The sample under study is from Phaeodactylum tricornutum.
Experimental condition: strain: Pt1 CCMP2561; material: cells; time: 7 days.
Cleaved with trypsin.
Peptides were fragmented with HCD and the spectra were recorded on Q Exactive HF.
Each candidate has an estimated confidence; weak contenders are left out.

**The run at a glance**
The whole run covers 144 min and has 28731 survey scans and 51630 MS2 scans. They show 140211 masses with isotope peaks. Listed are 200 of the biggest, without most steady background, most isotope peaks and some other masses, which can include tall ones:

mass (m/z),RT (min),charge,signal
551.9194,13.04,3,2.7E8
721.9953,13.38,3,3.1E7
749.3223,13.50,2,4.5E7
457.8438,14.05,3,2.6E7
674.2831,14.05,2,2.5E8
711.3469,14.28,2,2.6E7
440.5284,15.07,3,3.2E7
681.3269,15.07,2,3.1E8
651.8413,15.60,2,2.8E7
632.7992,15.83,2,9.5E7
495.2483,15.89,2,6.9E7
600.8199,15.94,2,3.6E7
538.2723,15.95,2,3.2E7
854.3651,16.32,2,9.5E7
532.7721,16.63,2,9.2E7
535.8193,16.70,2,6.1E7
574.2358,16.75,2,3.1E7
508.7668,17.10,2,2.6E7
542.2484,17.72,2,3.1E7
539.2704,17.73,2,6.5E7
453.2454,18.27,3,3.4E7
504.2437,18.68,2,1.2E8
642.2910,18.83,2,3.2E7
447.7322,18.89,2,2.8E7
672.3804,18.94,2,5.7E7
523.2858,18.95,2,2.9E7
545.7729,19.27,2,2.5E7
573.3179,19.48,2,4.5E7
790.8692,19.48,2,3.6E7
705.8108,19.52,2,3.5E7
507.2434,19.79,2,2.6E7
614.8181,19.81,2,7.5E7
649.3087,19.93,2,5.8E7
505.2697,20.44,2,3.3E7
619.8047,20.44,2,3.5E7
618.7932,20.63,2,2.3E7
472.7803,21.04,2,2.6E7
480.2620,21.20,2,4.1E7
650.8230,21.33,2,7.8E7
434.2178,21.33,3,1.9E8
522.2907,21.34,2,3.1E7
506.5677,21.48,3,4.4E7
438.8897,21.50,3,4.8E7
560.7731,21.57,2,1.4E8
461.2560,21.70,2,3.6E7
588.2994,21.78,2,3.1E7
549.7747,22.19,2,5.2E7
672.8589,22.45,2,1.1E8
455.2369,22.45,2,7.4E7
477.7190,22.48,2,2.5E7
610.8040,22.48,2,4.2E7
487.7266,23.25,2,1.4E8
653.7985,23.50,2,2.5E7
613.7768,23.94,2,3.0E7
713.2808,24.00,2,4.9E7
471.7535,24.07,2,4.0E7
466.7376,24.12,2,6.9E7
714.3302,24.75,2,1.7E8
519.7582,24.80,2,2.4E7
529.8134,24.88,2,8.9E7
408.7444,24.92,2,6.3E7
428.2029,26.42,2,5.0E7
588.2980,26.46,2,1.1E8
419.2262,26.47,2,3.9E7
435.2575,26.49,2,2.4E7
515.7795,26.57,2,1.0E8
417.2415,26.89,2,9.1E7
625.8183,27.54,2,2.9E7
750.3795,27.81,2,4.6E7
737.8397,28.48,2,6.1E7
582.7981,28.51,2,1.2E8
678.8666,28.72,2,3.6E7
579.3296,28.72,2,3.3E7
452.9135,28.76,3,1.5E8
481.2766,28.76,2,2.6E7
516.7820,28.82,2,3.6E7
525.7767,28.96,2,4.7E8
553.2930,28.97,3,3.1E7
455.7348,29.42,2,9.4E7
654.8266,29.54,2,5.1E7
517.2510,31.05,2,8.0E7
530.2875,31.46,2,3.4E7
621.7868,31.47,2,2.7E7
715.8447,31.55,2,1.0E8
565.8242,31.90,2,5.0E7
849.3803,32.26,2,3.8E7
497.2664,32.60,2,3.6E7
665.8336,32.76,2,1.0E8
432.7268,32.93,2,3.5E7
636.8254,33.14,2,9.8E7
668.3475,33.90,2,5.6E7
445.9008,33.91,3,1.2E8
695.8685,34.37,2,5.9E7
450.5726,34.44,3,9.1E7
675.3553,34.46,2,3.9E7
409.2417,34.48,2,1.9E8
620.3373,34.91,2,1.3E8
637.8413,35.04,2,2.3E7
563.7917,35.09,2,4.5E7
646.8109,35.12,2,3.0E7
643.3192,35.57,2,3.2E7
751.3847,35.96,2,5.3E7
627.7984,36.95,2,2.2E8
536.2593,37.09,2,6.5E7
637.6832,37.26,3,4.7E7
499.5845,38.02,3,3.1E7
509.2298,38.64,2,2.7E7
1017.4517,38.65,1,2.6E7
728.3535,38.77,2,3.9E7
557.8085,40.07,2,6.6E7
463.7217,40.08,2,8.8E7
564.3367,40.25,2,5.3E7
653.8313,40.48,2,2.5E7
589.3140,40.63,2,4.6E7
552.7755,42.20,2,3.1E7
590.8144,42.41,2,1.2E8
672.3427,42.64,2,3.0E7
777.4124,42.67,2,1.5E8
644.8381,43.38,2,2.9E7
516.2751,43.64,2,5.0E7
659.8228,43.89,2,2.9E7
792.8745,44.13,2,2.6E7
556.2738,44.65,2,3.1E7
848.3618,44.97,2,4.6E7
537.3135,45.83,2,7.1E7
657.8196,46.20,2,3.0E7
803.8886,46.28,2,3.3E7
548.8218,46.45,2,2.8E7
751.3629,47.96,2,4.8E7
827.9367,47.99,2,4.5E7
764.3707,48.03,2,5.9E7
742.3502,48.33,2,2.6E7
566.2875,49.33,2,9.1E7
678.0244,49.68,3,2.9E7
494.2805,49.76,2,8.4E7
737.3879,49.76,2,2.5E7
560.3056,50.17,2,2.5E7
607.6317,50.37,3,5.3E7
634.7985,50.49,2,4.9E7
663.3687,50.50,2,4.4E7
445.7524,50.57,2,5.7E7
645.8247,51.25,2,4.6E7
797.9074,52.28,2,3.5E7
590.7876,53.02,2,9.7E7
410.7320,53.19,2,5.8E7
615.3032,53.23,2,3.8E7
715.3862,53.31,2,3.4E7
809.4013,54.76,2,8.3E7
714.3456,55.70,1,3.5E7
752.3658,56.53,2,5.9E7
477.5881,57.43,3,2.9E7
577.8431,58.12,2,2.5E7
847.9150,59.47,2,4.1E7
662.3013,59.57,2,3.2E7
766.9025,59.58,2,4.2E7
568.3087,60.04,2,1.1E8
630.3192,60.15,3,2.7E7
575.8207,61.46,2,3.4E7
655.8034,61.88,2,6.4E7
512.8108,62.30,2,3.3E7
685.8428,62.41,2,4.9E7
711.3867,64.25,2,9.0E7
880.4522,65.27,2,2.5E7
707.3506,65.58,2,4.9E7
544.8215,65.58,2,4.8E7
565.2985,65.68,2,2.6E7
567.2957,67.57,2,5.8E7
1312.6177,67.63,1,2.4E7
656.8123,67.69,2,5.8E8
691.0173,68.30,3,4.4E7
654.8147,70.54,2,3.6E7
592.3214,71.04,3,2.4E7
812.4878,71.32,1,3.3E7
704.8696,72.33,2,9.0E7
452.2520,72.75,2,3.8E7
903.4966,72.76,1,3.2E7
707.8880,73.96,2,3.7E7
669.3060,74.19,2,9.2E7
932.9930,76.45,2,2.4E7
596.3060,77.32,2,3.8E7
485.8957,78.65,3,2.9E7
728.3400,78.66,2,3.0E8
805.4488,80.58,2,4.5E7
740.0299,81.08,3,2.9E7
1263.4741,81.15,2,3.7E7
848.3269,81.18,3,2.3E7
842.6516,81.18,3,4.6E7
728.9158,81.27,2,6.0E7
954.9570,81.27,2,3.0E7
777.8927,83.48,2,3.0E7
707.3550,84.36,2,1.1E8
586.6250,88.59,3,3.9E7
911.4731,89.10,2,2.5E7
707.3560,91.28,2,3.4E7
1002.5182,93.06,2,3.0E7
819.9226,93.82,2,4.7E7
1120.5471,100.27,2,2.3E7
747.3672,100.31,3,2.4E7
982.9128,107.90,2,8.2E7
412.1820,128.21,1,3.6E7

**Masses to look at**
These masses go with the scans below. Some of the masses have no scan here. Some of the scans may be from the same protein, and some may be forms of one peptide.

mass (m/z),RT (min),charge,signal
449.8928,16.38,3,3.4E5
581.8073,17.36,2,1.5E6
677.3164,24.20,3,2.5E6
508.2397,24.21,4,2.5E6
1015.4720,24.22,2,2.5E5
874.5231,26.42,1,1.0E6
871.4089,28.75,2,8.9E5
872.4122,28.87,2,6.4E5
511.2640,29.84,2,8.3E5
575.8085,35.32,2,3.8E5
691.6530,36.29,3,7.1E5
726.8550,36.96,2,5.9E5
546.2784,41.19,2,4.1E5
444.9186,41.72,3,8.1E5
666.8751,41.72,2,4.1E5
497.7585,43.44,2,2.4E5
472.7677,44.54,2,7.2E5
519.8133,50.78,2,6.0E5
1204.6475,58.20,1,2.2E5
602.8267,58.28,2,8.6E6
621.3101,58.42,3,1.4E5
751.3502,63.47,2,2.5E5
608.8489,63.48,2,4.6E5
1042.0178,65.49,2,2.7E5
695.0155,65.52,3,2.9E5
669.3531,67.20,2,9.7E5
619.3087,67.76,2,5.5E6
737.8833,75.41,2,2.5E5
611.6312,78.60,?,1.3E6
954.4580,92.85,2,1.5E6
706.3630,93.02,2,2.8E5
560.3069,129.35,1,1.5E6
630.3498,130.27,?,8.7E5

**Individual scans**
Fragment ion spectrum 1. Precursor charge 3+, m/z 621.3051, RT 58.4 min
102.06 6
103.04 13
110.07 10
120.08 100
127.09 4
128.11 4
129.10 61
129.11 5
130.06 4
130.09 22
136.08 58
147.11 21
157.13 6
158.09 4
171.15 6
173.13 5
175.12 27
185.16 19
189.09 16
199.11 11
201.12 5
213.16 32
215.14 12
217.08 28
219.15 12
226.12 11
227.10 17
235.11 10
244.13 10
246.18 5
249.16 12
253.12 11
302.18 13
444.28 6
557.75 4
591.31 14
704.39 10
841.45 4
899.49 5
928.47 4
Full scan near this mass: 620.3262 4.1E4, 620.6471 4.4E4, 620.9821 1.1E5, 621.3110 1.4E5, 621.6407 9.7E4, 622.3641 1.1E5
Ion assignments: 175.12: y1, 591.31: y5, 704.39: y6, 841.45: y7, 217.08: b2, 158.09: y1-NH3, 244.13: y4-NH3++, 189.09: a2, 102.06: Imm-E, 110.07: Imm-H, 120.08: Imm-F, 129.11: Imm-R
Peptide: SEIPEFTESHISISER with an M+1 precursor (0.90)
From: Fe2OG dioxygenase domain-containing protein (PTTT1_LOCUS44604, A0A8J9SGU8)

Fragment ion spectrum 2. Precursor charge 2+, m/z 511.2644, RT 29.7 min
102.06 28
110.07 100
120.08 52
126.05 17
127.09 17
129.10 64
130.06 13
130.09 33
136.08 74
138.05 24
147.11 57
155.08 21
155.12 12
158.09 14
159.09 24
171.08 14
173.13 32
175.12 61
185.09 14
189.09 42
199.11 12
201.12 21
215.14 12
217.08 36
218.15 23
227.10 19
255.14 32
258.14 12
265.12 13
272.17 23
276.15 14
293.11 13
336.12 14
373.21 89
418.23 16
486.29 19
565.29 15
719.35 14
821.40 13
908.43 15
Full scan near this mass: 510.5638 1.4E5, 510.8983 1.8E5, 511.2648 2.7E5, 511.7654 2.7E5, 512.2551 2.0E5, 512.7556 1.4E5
Ion assignments: 147.11: y1, 276.15: y2, 373.21: y3, 486.29: y4, 821.40: y7, 908.43: y8, 201.12: b2, 258.14: b3, 129.10: y1-H2O, 130.09: y1-NH3, 173.13: a2, 336.12: int. GYD, 102.06: Imm-E, 136.08: Imm-Y
Peptide: LSGYDLPEK (0.99)
From: Lon protease homolog, mitochondrial (PHATRDRAFT_18202, B7FSL4)

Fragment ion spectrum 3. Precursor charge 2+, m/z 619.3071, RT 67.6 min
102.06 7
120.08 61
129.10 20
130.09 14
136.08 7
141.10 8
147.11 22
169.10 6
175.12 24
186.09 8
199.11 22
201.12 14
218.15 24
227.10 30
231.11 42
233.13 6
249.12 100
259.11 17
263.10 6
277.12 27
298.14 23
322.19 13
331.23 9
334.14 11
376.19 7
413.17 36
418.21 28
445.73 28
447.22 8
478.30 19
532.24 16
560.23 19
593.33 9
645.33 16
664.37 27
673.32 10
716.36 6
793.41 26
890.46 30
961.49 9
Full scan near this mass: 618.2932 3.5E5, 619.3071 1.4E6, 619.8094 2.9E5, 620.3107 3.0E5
Ion assignments: 147.11: y1, 218.15: y2, 331.23: y3, 478.30: y4, 593.33: y5, 664.37: y6, 793.41: y7, 890.46: y8, 445.73: y8++, 961.49: y9, 277.12: b2, 129.10: y1-H2O, 130.09: y1-NH3, 201.12: y2-NH3, 259.11: b2-H2O, 102.06: a1, 249.12: a2, 141.10: int. AP-CO, 169.10: int. AP, 199.11: int. PE-CO, 227.10: int. PE, 263.10: int. DF, 298.14: int. APE, 334.14: int. ADF, 376.19: int. DFL, 413.17: int. PEAD, 447.22: int. ADFL, 560.23: int. PEADF, 673.32: int. PEADFL, 120.08: Imm-F
Peptide: EFAPEADFLAK (0.99)
From: Uncharacterized protein (PHATRDRAFT_47103, B7G2G3)

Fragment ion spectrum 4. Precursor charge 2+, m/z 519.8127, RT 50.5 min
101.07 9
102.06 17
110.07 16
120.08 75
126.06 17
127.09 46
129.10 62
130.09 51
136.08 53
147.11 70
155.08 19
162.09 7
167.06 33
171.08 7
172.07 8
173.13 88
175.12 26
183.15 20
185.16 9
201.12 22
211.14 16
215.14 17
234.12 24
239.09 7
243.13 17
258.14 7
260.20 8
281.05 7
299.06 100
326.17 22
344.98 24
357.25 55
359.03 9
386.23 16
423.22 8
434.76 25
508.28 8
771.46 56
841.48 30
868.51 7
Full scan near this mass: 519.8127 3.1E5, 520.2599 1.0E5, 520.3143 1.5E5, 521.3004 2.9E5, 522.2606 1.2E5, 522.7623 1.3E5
Ion assignments: 147.11: y1, 771.46: y7, 386.23: y7++, 868.51: y8, 434.76: y8++, 129.10: y1-H2O, 130.09: y1-NH3, 326.17: int. PID, 423.22: int. PPID
Peptide: IGPPIDVTVK (0.90)
From: Lon protease homolog, mitochondrial (PHATRDRAFT_18202, B7FSL4)

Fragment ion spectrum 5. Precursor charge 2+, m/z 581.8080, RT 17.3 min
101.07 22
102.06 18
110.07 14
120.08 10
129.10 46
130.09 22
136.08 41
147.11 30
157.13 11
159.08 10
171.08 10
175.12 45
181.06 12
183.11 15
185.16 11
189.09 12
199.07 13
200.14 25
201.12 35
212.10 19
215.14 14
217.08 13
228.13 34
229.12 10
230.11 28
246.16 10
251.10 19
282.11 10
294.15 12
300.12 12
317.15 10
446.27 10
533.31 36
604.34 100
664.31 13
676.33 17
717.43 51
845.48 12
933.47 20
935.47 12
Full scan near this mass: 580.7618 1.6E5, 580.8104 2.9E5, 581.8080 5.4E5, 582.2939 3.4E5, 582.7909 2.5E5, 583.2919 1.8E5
Ion assignments: 175.12: y1, 246.16: y2, 446.27: y4, 533.31: y5, 604.34: y6, 717.43: y7, 845.48: y8, 217.08: b2, 199.07: b2-H2O, 300.12: b3-H2O, 102.06: a1, 189.09: a2, 317.15: int. STQ, 101.07: Imm-Q
Peptide: ESTQIASTVAR (0.99)
From: Lon protease homolog, mitochondrial (PHATRDRAFT_18202, B7FSL4)

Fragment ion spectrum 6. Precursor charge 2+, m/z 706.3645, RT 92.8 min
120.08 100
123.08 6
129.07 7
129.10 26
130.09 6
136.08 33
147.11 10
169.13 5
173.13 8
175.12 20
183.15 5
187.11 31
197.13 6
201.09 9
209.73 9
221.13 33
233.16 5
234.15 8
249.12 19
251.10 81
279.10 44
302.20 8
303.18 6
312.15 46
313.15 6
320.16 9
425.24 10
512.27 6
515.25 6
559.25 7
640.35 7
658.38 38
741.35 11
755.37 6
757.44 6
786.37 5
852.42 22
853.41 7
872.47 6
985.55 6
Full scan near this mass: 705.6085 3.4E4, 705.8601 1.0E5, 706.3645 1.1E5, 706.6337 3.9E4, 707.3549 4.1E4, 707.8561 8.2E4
Ion assignments: 147.11: y1, 234.15: y2, 658.38: y6, 757.44: y7, 872.47: y8, 985.55: y9, 279.10: b2, 129.10: y1-H2O, 130.09: y1-NH3, 251.10: a2, 169.13: int. VP-CO, 197.13: int. VP, 312.15: int. DVP, 425.24: int. LDVP, 120.08: Imm-F, 136.08: Imm-Y
Peptide: DYFLDVPVDISK with an M+1 precursor (0.99)
From: Lon protease homolog, mitochondrial (PHATRDRAFT_18202, B7FSL4)

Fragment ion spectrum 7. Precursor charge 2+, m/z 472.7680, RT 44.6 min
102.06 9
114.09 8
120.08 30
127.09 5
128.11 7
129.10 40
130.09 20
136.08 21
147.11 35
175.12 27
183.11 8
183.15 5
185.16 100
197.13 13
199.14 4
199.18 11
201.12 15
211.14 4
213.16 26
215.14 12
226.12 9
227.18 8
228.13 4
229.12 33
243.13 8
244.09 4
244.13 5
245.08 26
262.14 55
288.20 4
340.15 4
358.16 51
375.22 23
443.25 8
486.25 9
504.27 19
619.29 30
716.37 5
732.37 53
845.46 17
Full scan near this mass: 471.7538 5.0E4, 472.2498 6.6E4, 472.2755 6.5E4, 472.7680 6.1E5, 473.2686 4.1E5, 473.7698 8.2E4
Ion assignments: 147.11: y1, 262.14: y2, 375.22: y3, 504.27: y4, 619.29: y5, 732.37: y6, 845.46: y7, 213.16: b2, 129.10: y1-H2O, 130.09: y1-NH3, 244.13: y2-H2O, 486.25: y4-H2O, 185.16: a2, 199.18: int. LI-CO, 201.12: int. ID-CO, 215.14: int. EI-CO, 227.18: int. LI, 229.12: int. ID, 243.13: int. EI, 245.08: int. DE, 340.15: int. IDE-H2O, 358.16: int. IDE, 102.06: Imm-E
Peptide: VLIDEIDK (0.70); else VLLDEIDK (0.25)
These differ only by I and L, which have the same mass.
From: Lon protease homolog, mitochondrial (PHATRDRAFT_18202, B7FSL4)

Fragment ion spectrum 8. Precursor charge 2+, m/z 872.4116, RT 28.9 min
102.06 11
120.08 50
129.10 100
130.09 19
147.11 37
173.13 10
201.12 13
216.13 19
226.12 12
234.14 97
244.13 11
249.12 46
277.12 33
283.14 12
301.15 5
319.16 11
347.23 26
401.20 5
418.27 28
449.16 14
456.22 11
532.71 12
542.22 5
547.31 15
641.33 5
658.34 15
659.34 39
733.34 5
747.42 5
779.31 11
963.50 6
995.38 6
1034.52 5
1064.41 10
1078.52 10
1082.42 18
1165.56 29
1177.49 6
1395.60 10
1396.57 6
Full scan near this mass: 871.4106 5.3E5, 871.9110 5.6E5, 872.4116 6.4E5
Ion assignments: 147.11: y1, 234.14: y2, 347.23: y3, 418.27: y4, 547.31: y5, 747.42: y7, 963.50: y9, 1078.52: y10, 1165.56: y11, 733.34: y14++, 277.12: b2, 449.16: b4, 779.31: b7, 995.38: b9, 1082.42: b10, 1395.60: b13, 129.10: y1-H2O, 130.09: y1-NH3, 216.13: y2-H2O, 1064.41: b10-H2O, 532.71: b10-H2O++, 1177.49: b11-H2O, 249.12: a2, 173.13: int. SL-CO, 201.12: int. SL, 244.13: int. DK, 301.15: int. GDK, 401.20: int. SLEA, 102.06: Imm-E, 120.08: Imm-F
Peptide: FEGDKSDSESLEAISK with an M+2 precursor (0.99)
From: Uncharacterized protein (PHATRDRAFT_47103, B7G2G3)

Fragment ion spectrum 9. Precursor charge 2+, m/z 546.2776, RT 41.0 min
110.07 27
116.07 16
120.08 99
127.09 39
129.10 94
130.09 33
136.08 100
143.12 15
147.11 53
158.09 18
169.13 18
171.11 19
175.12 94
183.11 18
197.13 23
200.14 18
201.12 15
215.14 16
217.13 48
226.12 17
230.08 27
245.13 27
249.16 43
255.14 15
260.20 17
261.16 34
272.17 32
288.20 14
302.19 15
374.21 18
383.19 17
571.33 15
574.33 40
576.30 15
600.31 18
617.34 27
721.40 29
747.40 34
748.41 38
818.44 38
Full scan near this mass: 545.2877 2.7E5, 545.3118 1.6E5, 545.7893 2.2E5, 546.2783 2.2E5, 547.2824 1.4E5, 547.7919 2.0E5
Ion assignments: 175.12: y1, 272.17: y2, 571.33: y4, 158.09: y1-NH3, 255.14: y2-NH3
Peptide: TSTNDWIPR with an M+2 precursor (0.50); else SGEAC[+57.0215]SIVLR (0.10)
More than one sequence is compatible with the scan.
From: Fe2OG dioxygenase domain-containing protein (PTTT1_LOCUS44604, A0A8J9SGU8), if the peptide is right

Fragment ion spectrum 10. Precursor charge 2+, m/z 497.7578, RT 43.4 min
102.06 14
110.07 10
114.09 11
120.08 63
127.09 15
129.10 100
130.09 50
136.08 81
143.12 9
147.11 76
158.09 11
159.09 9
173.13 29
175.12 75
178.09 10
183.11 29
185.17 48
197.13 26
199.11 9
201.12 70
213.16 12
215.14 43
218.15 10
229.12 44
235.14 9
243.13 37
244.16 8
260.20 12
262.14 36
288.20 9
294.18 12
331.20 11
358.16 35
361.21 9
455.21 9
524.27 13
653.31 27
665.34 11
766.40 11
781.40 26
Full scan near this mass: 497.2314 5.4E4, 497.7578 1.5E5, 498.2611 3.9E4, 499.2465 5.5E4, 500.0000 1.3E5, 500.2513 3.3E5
Ion assignments: 147.11: y1, 262.14: y2, 361.21: y3, 524.27: y4, 653.31: y5, 766.40: y6, 229.12: b2, 129.10: y1-H2O, 130.09: y1-NH3, 201.12: a2, 358.16: int. DLE, 102.06: Imm-E, 136.08: Imm-Y
Peptide: LDLEYVDK (0.99)
From: Lon protease homolog, mitochondrial (PHATRDRAFT_18202, B7FSL4)

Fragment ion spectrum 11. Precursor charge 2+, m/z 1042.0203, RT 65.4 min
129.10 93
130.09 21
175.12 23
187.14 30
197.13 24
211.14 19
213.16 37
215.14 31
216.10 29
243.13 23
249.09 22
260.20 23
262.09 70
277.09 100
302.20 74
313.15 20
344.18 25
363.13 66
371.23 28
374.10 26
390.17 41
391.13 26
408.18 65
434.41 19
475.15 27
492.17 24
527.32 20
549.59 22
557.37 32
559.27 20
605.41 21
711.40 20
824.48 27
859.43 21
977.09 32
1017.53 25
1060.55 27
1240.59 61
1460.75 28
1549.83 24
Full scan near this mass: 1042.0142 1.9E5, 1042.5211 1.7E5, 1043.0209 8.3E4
Ion assignments: 408.18: y3, 371.23: b3, 527.32: b5, 1017.53: b9, 1460.75: b13, 243.13: y2-H2O, 390.17: y3-H2O, 711.40: b7-CH4SO, 824.48: b8-CH4SO
Peptide: KIEGVTM[+15.9949]IETQTITNM[+15.9949]EI (0.90)
From: Uncharacterized protein (PHATRDRAFT_47103, B7G2G3)

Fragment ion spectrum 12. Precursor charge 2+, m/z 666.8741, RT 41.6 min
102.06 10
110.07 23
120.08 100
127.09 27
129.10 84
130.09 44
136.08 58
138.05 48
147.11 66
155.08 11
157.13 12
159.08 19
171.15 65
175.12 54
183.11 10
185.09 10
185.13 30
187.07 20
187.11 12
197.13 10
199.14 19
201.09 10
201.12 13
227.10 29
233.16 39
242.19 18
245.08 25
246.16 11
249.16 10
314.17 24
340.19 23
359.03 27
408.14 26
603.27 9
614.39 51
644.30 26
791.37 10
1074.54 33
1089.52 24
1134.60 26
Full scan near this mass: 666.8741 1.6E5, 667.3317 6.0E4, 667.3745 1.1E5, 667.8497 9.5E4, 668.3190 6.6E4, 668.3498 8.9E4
Ion assignments: 147.11: y1, 614.39: y5, 1134.60: y9, 199.14: b2, 314.17: b3, 129.10: y1-H2O, 130.09: y1-NH3, 171.15: a2, 340.19: int. LPE, 408.14: int. DEY, 102.06: Imm-E, 136.08: Imm-Y
Peptide: VVDEYLPEIKK (0.90)
From: Uncharacterized protein (PHATRDRAFT_47103, B7G2G3)

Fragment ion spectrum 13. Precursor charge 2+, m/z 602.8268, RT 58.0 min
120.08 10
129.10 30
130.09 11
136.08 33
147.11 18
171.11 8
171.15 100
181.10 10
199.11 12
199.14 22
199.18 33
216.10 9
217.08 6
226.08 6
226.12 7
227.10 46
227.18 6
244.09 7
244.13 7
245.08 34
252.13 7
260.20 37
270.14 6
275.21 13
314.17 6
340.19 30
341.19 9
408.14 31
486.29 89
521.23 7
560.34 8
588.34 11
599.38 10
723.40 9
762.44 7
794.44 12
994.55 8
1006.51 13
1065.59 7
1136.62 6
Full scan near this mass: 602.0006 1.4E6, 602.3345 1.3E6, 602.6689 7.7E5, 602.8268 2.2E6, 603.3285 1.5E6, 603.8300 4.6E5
Against scan 12, the neutral mass is about 128.09 Da lighter. The peaks in common include that scan's b2, b3 and y1. Shifted by that mass: that scan's y5 to 486.29 (y4 here), y9 to 1006.51 (y8 here).
Ion assignments: 147.11: y1, 260.20: y2, 486.29: y4, 599.38: y5, 762.44: y6, 1006.51: y8, 199.14: b2, 314.17: b3, 129.10: y1-H2O, 130.09: y1-NH3, 171.15: a2, 199.11: int. PE-CO, 217.08: int. DE-CO, 227.10: int. PE, 245.08: int. DE, 340.19: int. LPE, 408.14: int. DEY, 521.23: int. DEYL, 136.08: Imm-Y
Peptide: VVDEYLPEIK (0.99)
From: Uncharacterized protein (PHATRDRAFT_47103, B7G2G3)
Likely also present: IINEPTAASLAYGLDKK, charge 3, m/z 602.00; its peaks: 227.18: b2, 275.21: y2, 560.34: y5, 794.44: y7, 994.55: y9, 1065.59: y10

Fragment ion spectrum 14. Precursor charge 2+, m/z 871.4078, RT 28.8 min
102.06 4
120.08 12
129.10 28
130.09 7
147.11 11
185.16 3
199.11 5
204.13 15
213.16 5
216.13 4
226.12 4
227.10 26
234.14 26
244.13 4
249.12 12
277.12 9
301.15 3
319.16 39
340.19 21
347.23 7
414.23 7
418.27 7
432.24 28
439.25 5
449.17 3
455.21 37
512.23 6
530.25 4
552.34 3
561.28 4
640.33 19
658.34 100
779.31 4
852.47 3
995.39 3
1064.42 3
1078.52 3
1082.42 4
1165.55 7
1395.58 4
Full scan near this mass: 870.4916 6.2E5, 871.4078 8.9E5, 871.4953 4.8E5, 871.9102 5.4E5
Ion assignments: 147.11: y1, 234.14: y2, 347.23: y3, 418.27: y4, 1078.52: y10, 1165.55: y11, 277.12: b2, 449.17: b4, 779.31: b7, 995.39: b9, 1082.42: b10, 1395.58: b13, 129.10: y1-H2O, 130.09: y1-NH3, 216.13: y2-H2O, 1064.42: b10-H2O, 249.12: a2, 301.15: int. GDK, 102.06: Imm-E, 120.08: Imm-F
Peptide: FEGDKSDSESLEAISK (0.99)
From: Uncharacterized protein (PHATRDRAFT_47103, B7G2G3)

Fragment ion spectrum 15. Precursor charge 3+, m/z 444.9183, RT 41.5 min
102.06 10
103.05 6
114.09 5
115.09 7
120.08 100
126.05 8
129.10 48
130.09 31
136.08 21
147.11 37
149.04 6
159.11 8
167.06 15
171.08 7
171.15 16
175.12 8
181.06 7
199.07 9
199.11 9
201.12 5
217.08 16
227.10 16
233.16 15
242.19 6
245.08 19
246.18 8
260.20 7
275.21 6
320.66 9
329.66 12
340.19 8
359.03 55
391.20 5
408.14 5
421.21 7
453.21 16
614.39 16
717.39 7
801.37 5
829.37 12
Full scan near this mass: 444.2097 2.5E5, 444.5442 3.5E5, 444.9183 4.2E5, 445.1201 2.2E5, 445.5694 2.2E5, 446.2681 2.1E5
Ion assignments: 147.11: y1, 275.21: y2, 614.39: y5, 129.10: y1-H2O, 130.09: y1-NH3, 171.15: a2, 340.19: int. LPE, 408.14: int. DEY, 102.06: Imm-E, 136.08: Imm-Y
Peptide: VVDEYLPEIKK (0.90)
From: Uncharacterized protein (PHATRDRAFT_47103, B7G2G3)

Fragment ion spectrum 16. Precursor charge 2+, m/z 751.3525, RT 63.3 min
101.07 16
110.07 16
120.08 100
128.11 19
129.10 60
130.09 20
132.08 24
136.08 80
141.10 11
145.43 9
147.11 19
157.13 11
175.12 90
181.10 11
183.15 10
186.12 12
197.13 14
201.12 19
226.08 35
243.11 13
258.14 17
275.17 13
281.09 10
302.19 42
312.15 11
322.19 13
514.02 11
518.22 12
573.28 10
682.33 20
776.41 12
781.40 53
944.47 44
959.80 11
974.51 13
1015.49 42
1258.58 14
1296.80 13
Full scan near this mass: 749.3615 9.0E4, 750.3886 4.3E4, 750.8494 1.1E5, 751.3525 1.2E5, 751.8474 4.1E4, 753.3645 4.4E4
Ion assignments: 175.12: y1, 682.33: y5, 781.40: y6, 944.47: y7, 1015.49: y8, 1258.58: y10, 243.11: b2, 226.08: b2-NH3, 101.07: Imm-Q, 120.08: Imm-F, 136.08: Imm-Y
Peptide: NQDQAYVSC[+57.0215]FLR with an M+1 precursor (0.99)
From: Lon protease homolog, mitochondrial (PHATRDRAFT_18202, B7FSL4)

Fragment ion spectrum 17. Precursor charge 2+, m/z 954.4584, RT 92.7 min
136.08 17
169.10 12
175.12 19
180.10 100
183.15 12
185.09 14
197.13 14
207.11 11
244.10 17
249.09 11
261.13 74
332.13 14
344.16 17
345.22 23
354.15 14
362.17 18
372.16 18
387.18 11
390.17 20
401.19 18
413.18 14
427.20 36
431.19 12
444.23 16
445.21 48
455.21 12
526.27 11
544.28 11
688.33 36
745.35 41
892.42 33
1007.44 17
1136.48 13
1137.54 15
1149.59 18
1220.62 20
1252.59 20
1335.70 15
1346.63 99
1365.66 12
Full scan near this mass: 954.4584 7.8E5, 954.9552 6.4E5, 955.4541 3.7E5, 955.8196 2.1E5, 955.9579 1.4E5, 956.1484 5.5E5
Ion assignments: 688.33: y5, 745.35: y6, 892.42: y7, 1007.44: y8, 1136.48: y9, 1346.63: y11, 261.13: b2, 362.17: b3, 387.18: y3-H2O, 197.13: b2-CH4SO, 344.16: b3-H2O, 445.21: b4-H2O, 544.28: b5-H2O, 249.09: int. M[+15.9949]T, 413.18: int. PWE, 455.21: int. PLED
Peptide: LM[+15.9949]TTVPLEDFGPWEEK (0.99)
From: Uncharacterized protein (PHATRDRAFT_47103, B7G2G3)

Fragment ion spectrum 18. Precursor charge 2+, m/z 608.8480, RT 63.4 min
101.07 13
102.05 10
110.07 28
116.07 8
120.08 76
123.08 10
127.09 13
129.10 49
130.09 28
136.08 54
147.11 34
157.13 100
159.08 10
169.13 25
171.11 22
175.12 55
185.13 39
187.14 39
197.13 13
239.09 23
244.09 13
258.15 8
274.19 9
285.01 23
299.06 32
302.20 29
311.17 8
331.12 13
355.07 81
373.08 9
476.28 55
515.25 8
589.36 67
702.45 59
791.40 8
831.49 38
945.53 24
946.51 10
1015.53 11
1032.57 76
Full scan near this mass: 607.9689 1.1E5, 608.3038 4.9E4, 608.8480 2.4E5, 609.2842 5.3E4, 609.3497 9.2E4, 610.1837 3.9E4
Ion assignments: 175.12: y1, 476.28: y4, 589.36: y5, 702.45: y6, 831.49: y7, 945.53: y8, 1032.57: y9, 185.13: b2, 515.25: b5, 1015.53: y9-NH3, 157.13: a2, 244.09: int. NE, 331.12: int. SNE, 102.05: Imm-E
Peptide: ALSNEIISTIR (0.99)
From: Lon protease homolog, mitochondrial (PHATRDRAFT_18202, B7FSL4)

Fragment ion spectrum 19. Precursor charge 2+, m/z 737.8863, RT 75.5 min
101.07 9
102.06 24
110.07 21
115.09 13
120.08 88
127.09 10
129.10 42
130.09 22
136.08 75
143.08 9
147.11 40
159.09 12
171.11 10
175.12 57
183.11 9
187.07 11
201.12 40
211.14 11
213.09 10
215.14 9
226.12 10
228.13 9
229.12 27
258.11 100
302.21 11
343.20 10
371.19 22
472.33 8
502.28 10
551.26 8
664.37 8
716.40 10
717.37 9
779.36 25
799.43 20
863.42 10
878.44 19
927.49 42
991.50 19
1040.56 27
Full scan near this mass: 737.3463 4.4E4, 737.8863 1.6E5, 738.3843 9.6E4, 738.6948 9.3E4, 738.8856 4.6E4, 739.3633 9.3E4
Ion assignments: 175.12: y1, 472.33: y4, 716.40: y6, 863.42: y7, 991.50: y8, 143.08: b2, 258.11: b3, 371.19: b4, 799.43: y7-CH4SO, 927.49: y8-CH4SO, 115.09: a2, 343.20: a4, 101.07: Imm-Q, 102.06: Imm-E
Peptide: AADLLQM[+15.9949]DEALLR (0.90)
From: Fe2OG dioxygenase domain-containing protein (PTTT1_LOCUS44604, A0A8J9SGU8)

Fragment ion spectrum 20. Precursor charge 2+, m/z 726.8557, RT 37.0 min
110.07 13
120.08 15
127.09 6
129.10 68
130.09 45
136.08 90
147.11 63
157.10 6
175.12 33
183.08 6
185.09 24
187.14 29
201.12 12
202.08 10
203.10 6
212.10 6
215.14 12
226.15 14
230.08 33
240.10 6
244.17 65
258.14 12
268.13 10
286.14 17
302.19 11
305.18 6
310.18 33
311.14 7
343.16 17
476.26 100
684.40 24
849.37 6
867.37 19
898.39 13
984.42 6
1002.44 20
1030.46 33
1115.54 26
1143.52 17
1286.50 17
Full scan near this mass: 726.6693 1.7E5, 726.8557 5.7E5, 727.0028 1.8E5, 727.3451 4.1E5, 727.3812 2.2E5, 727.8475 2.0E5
Ion assignments: 147.11: y1, 305.18: y3, 230.08: b2, 343.16: b3, 129.10: y1-H2O, 130.09: y1-NH3, 202.08: a2
Peptide: NDLAM[+15.9949]TGEVSLTGK with an M+1 precursor (0.25)
From: Lon protease homolog, mitochondrial (PHATRDRAFT_18202, B7FSL4), if the peptide is right

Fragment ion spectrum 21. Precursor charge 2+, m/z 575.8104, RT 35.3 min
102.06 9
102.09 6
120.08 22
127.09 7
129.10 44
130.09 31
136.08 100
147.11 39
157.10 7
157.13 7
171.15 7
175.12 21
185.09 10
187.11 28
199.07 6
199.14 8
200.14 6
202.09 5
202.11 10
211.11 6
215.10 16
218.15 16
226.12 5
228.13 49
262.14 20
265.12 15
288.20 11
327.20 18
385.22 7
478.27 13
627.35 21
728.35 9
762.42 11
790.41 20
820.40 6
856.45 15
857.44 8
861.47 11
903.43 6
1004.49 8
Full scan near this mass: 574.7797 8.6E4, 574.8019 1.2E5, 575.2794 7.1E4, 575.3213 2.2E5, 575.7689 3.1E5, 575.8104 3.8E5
Against scan 10, the neutral mass is about 156.11 Da heavier. Shared peaks include scan 10's y1 and y2. Shifted by that mass: that scan's b2 to 385.22 (b3 here).
Ion assignments: 147.11: y1, 262.14: y2, 385.22: b3, 627.35: b5, 790.41: b6, 1004.49: b8, 129.10: y1-H2O, 130.09: y1-NH3, 102.06: Imm-E, 136.08: Imm-Y
Peptide: RLDLEYVDK (0.99)
From: Lon protease homolog, mitochondrial (PHATRDRAFT_18202, B7FSL4)

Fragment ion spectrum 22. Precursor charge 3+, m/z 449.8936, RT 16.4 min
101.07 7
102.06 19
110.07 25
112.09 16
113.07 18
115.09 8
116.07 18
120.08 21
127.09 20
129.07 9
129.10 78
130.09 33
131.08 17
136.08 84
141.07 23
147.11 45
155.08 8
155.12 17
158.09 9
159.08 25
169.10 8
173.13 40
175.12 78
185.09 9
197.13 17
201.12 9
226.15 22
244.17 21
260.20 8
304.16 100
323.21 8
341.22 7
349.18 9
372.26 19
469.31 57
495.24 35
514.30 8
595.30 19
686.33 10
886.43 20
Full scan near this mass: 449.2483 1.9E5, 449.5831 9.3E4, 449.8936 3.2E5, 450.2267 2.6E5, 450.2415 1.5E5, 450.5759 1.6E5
Ion assignments: 175.12: y1, 304.16: y2, 495.24: y8++, 595.30: y10++, 159.08: b2, 158.09: y1-NH3, 141.07: b2-H2O, 131.08: a2, 102.06: Imm-E, 112.09: Imm-R-NH3, 136.08: Imm-Y
Peptide: GTSIYGPRPDER (0.70)
From: Fe2OG dioxygenase domain-containing protein (PTTT1_LOCUS44604, A0A8J9SGU8), if the peptide is right

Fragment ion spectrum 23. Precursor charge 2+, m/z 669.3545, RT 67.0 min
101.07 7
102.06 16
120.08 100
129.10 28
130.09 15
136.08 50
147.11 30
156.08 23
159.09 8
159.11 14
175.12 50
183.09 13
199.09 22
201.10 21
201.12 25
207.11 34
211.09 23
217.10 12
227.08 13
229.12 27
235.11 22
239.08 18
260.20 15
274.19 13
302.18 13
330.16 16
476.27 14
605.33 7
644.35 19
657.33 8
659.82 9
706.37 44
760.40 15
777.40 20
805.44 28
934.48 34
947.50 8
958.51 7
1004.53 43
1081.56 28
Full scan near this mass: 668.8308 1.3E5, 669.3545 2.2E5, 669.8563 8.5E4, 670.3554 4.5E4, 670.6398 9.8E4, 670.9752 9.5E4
Ion assignments: 147.11: y1, 260.20: y2, 476.27: y4, 777.40: y7, 947.50: y9, 1004.53: y10, 235.11: b2, 129.10: y1-H2O, 130.09: y1-NH3, 217.10: b2-H2O, 207.11: a2, 102.06: Imm-E, 120.08: Imm-F
Peptide: FSVGGLSDVSEIK (0.99)
From: Lon protease homolog, mitochondrial (PHATRDRAFT_18202, B7FSL4)

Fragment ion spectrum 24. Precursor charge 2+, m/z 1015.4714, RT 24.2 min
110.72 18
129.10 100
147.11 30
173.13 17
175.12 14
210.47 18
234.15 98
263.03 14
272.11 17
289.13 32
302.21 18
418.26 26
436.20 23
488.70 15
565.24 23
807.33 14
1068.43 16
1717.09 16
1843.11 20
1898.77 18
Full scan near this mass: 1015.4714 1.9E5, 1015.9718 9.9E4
Compared with scan 14, the neutral mass is about 288.13 Da heavier. The peaks in common include scan 14's y1, y2 and y4. Moved by the same mass: scan 14's b2 to 565.24 (b4 here).
Ion assignments: 147.11: y1, 234.15: y2, 418.26: y4, 289.13: b2, 436.20: b3, 565.24: b4, 129.10: y1-H2O, 272.11: b2-NH3
Peptide: C[+57.0215]KFEGDKSDSESLEAISK (0.90)
From: Uncharacterized protein (PHATRDRAFT_47103, B7G2G3)

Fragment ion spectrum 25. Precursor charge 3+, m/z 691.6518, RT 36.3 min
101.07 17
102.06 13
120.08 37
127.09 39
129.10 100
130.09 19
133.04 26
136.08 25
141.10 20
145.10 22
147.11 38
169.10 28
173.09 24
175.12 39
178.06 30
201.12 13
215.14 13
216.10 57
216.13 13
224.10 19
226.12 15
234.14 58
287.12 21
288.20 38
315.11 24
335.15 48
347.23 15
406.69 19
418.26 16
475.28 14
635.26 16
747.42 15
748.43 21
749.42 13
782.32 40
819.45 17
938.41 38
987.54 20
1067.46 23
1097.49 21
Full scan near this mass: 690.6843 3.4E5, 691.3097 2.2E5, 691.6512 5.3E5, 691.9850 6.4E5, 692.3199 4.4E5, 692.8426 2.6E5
Ion assignments: 147.11: y1, 234.14: y2, 347.23: y3, 418.26: y4, 747.42: y7, 129.10: y1-H2O, 130.09: y1-NH3, 216.13: y2-H2O, 201.12: y4-NH3++, 315.11: b2-NH3, 133.04: a1, 102.06: Imm-E, 120.08: Imm-F
Peptide: C[+57.0215]K[+43.0058]FEGDKSDSESLEAISK (0.30)
From: Uncharacterized protein (PHATRDRAFT_47103, B7G2G3), if the peptide is right

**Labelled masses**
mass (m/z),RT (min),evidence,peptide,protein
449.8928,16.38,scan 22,GTSIYGPRPDER (uncertain),"Fe2OG dioxygenase domain-containing protein (A0A8J9SGU8), if the peptide is right"
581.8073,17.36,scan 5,ESTQIASTVAR,PHATRDRAFT_18202
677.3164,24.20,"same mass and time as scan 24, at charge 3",C[+57.0215]KFEGDKSDSESLEAISK,Uncharacterized protein (B7G2G3)
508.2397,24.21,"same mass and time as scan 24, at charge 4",C[+57.0215]KFEGDKSDSESLEAISK,Uncharacterized protein (B7G2G3)
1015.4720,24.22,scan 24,C[+57.0215]KFEGDKSDSESLEAISK,Uncharacterized protein (B7G2G3)
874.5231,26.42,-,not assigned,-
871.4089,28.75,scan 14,FEGDKSDSESLEAISK,Uncharacterized protein (B7G2G3)
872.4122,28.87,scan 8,FEGDKSDSESLEAISK with an M+2 precursor,Uncharacterized protein (B7G2G3)
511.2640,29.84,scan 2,LSGYDLPEK,PHATRDRAFT_18202
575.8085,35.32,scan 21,RLDLEYVDK,PHATRDRAFT_18202
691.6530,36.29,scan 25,C[+57.0215]K[+43.0058]FEGDKSDSESLEAISK (only a guess),"Uncharacterized protein (B7G2G3), if the peptide is right"
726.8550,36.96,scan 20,NDLAM[+15.9949]TGEVSLTGK with an M+1 precursor (only a guess),"PHATRDRAFT_18202, if the peptide is right"
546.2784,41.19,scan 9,TSTNDWIPR with an M+2 precursor (only a guess),"Fe2OG dioxygenase domain-containing protein (A0A8J9SGU8), if the peptide is right"
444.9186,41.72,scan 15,VVDEYLPEIKK,Uncharacterized protein (B7G2G3)
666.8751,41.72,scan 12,VVDEYLPEIKK,Uncharacterized protein (B7G2G3)
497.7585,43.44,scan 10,LDLEYVDK,PHATRDRAFT_18202
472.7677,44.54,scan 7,VLIDEIDK (I or L uncertain),PHATRDRAFT_18202
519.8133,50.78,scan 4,IGPPIDVTVK,PHATRDRAFT_18202
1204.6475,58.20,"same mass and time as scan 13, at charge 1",VVDEYLPEIK,Uncharacterized protein (B7G2G3)
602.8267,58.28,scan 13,VVDEYLPEIK,Uncharacterized protein (B7G2G3)
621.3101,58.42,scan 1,SEIPEFTESHISISER with an M+1 precursor,Fe2OG dioxygenase domain-containing protein (A0A8J9SGU8)
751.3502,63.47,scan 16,NQDQAYVSC[+57.0215]FLR with an M+1 precursor,PHATRDRAFT_18202
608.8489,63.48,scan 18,ALSNEIISTIR,PHATRDRAFT_18202
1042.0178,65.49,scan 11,KIEGVTM[+15.9949]IETQTITNM[+15.9949]EI,Uncharacterized protein (B7G2G3)
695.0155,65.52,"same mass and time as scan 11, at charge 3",KIEGVTM[+15.9949]IETQTITNM[+15.9949]EI,Uncharacterized protein (B7G2G3)
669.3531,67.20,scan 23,FSVGGLSDVSEIK,PHATRDRAFT_18202
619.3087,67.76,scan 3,EFAPEADFLAK,Uncharacterized protein (B7G2G3)
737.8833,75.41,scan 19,AADLLQM[+15.9949]DEALLR,Fe2OG dioxygenase domain-containing protein (A0A8J9SGU8)
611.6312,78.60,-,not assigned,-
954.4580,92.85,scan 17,LM[+15.9949]TTVPLEDFGPWEEK,Uncharacterized protein (B7G2G3)
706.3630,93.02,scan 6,DYFLDVPVDISK with an M+1 precursor,PHATRDRAFT_18202
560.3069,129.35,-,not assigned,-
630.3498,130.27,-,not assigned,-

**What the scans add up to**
- Scans 1 and 19: 2 peptides of Fe2OG dioxygenase domain-containing protein (PTTT1_LOCUS44604, A0A8J9SGU8). These scans cover residues 356-368 and 373-388 of its 508 residues. Scans 9 and 22 may belong here too.
- Scans 2, 4, 5, 6, 7, 10, 16, 18, 21 and 23: 10 peptides of Lon protease homolog, mitochondrial (PHATRDRAFT_18202, B7FSL4). These scans cover residues 103-114, 169-187, 203-213, 459-471, 499-506, 533-544, 570-578 and 741-751 of its 882 residues. Scan 20 may belong here too.
- Scans 3, 8, 11, 12, 13, 14, 15, 17 and 24: 7 peptides of Uncharacterized protein (PHATRDRAFT_47103, B7G2G3). These scans cover residues 53-81, 101-127 and 130-147 of its 147 residues. Scan 25 may belong here too.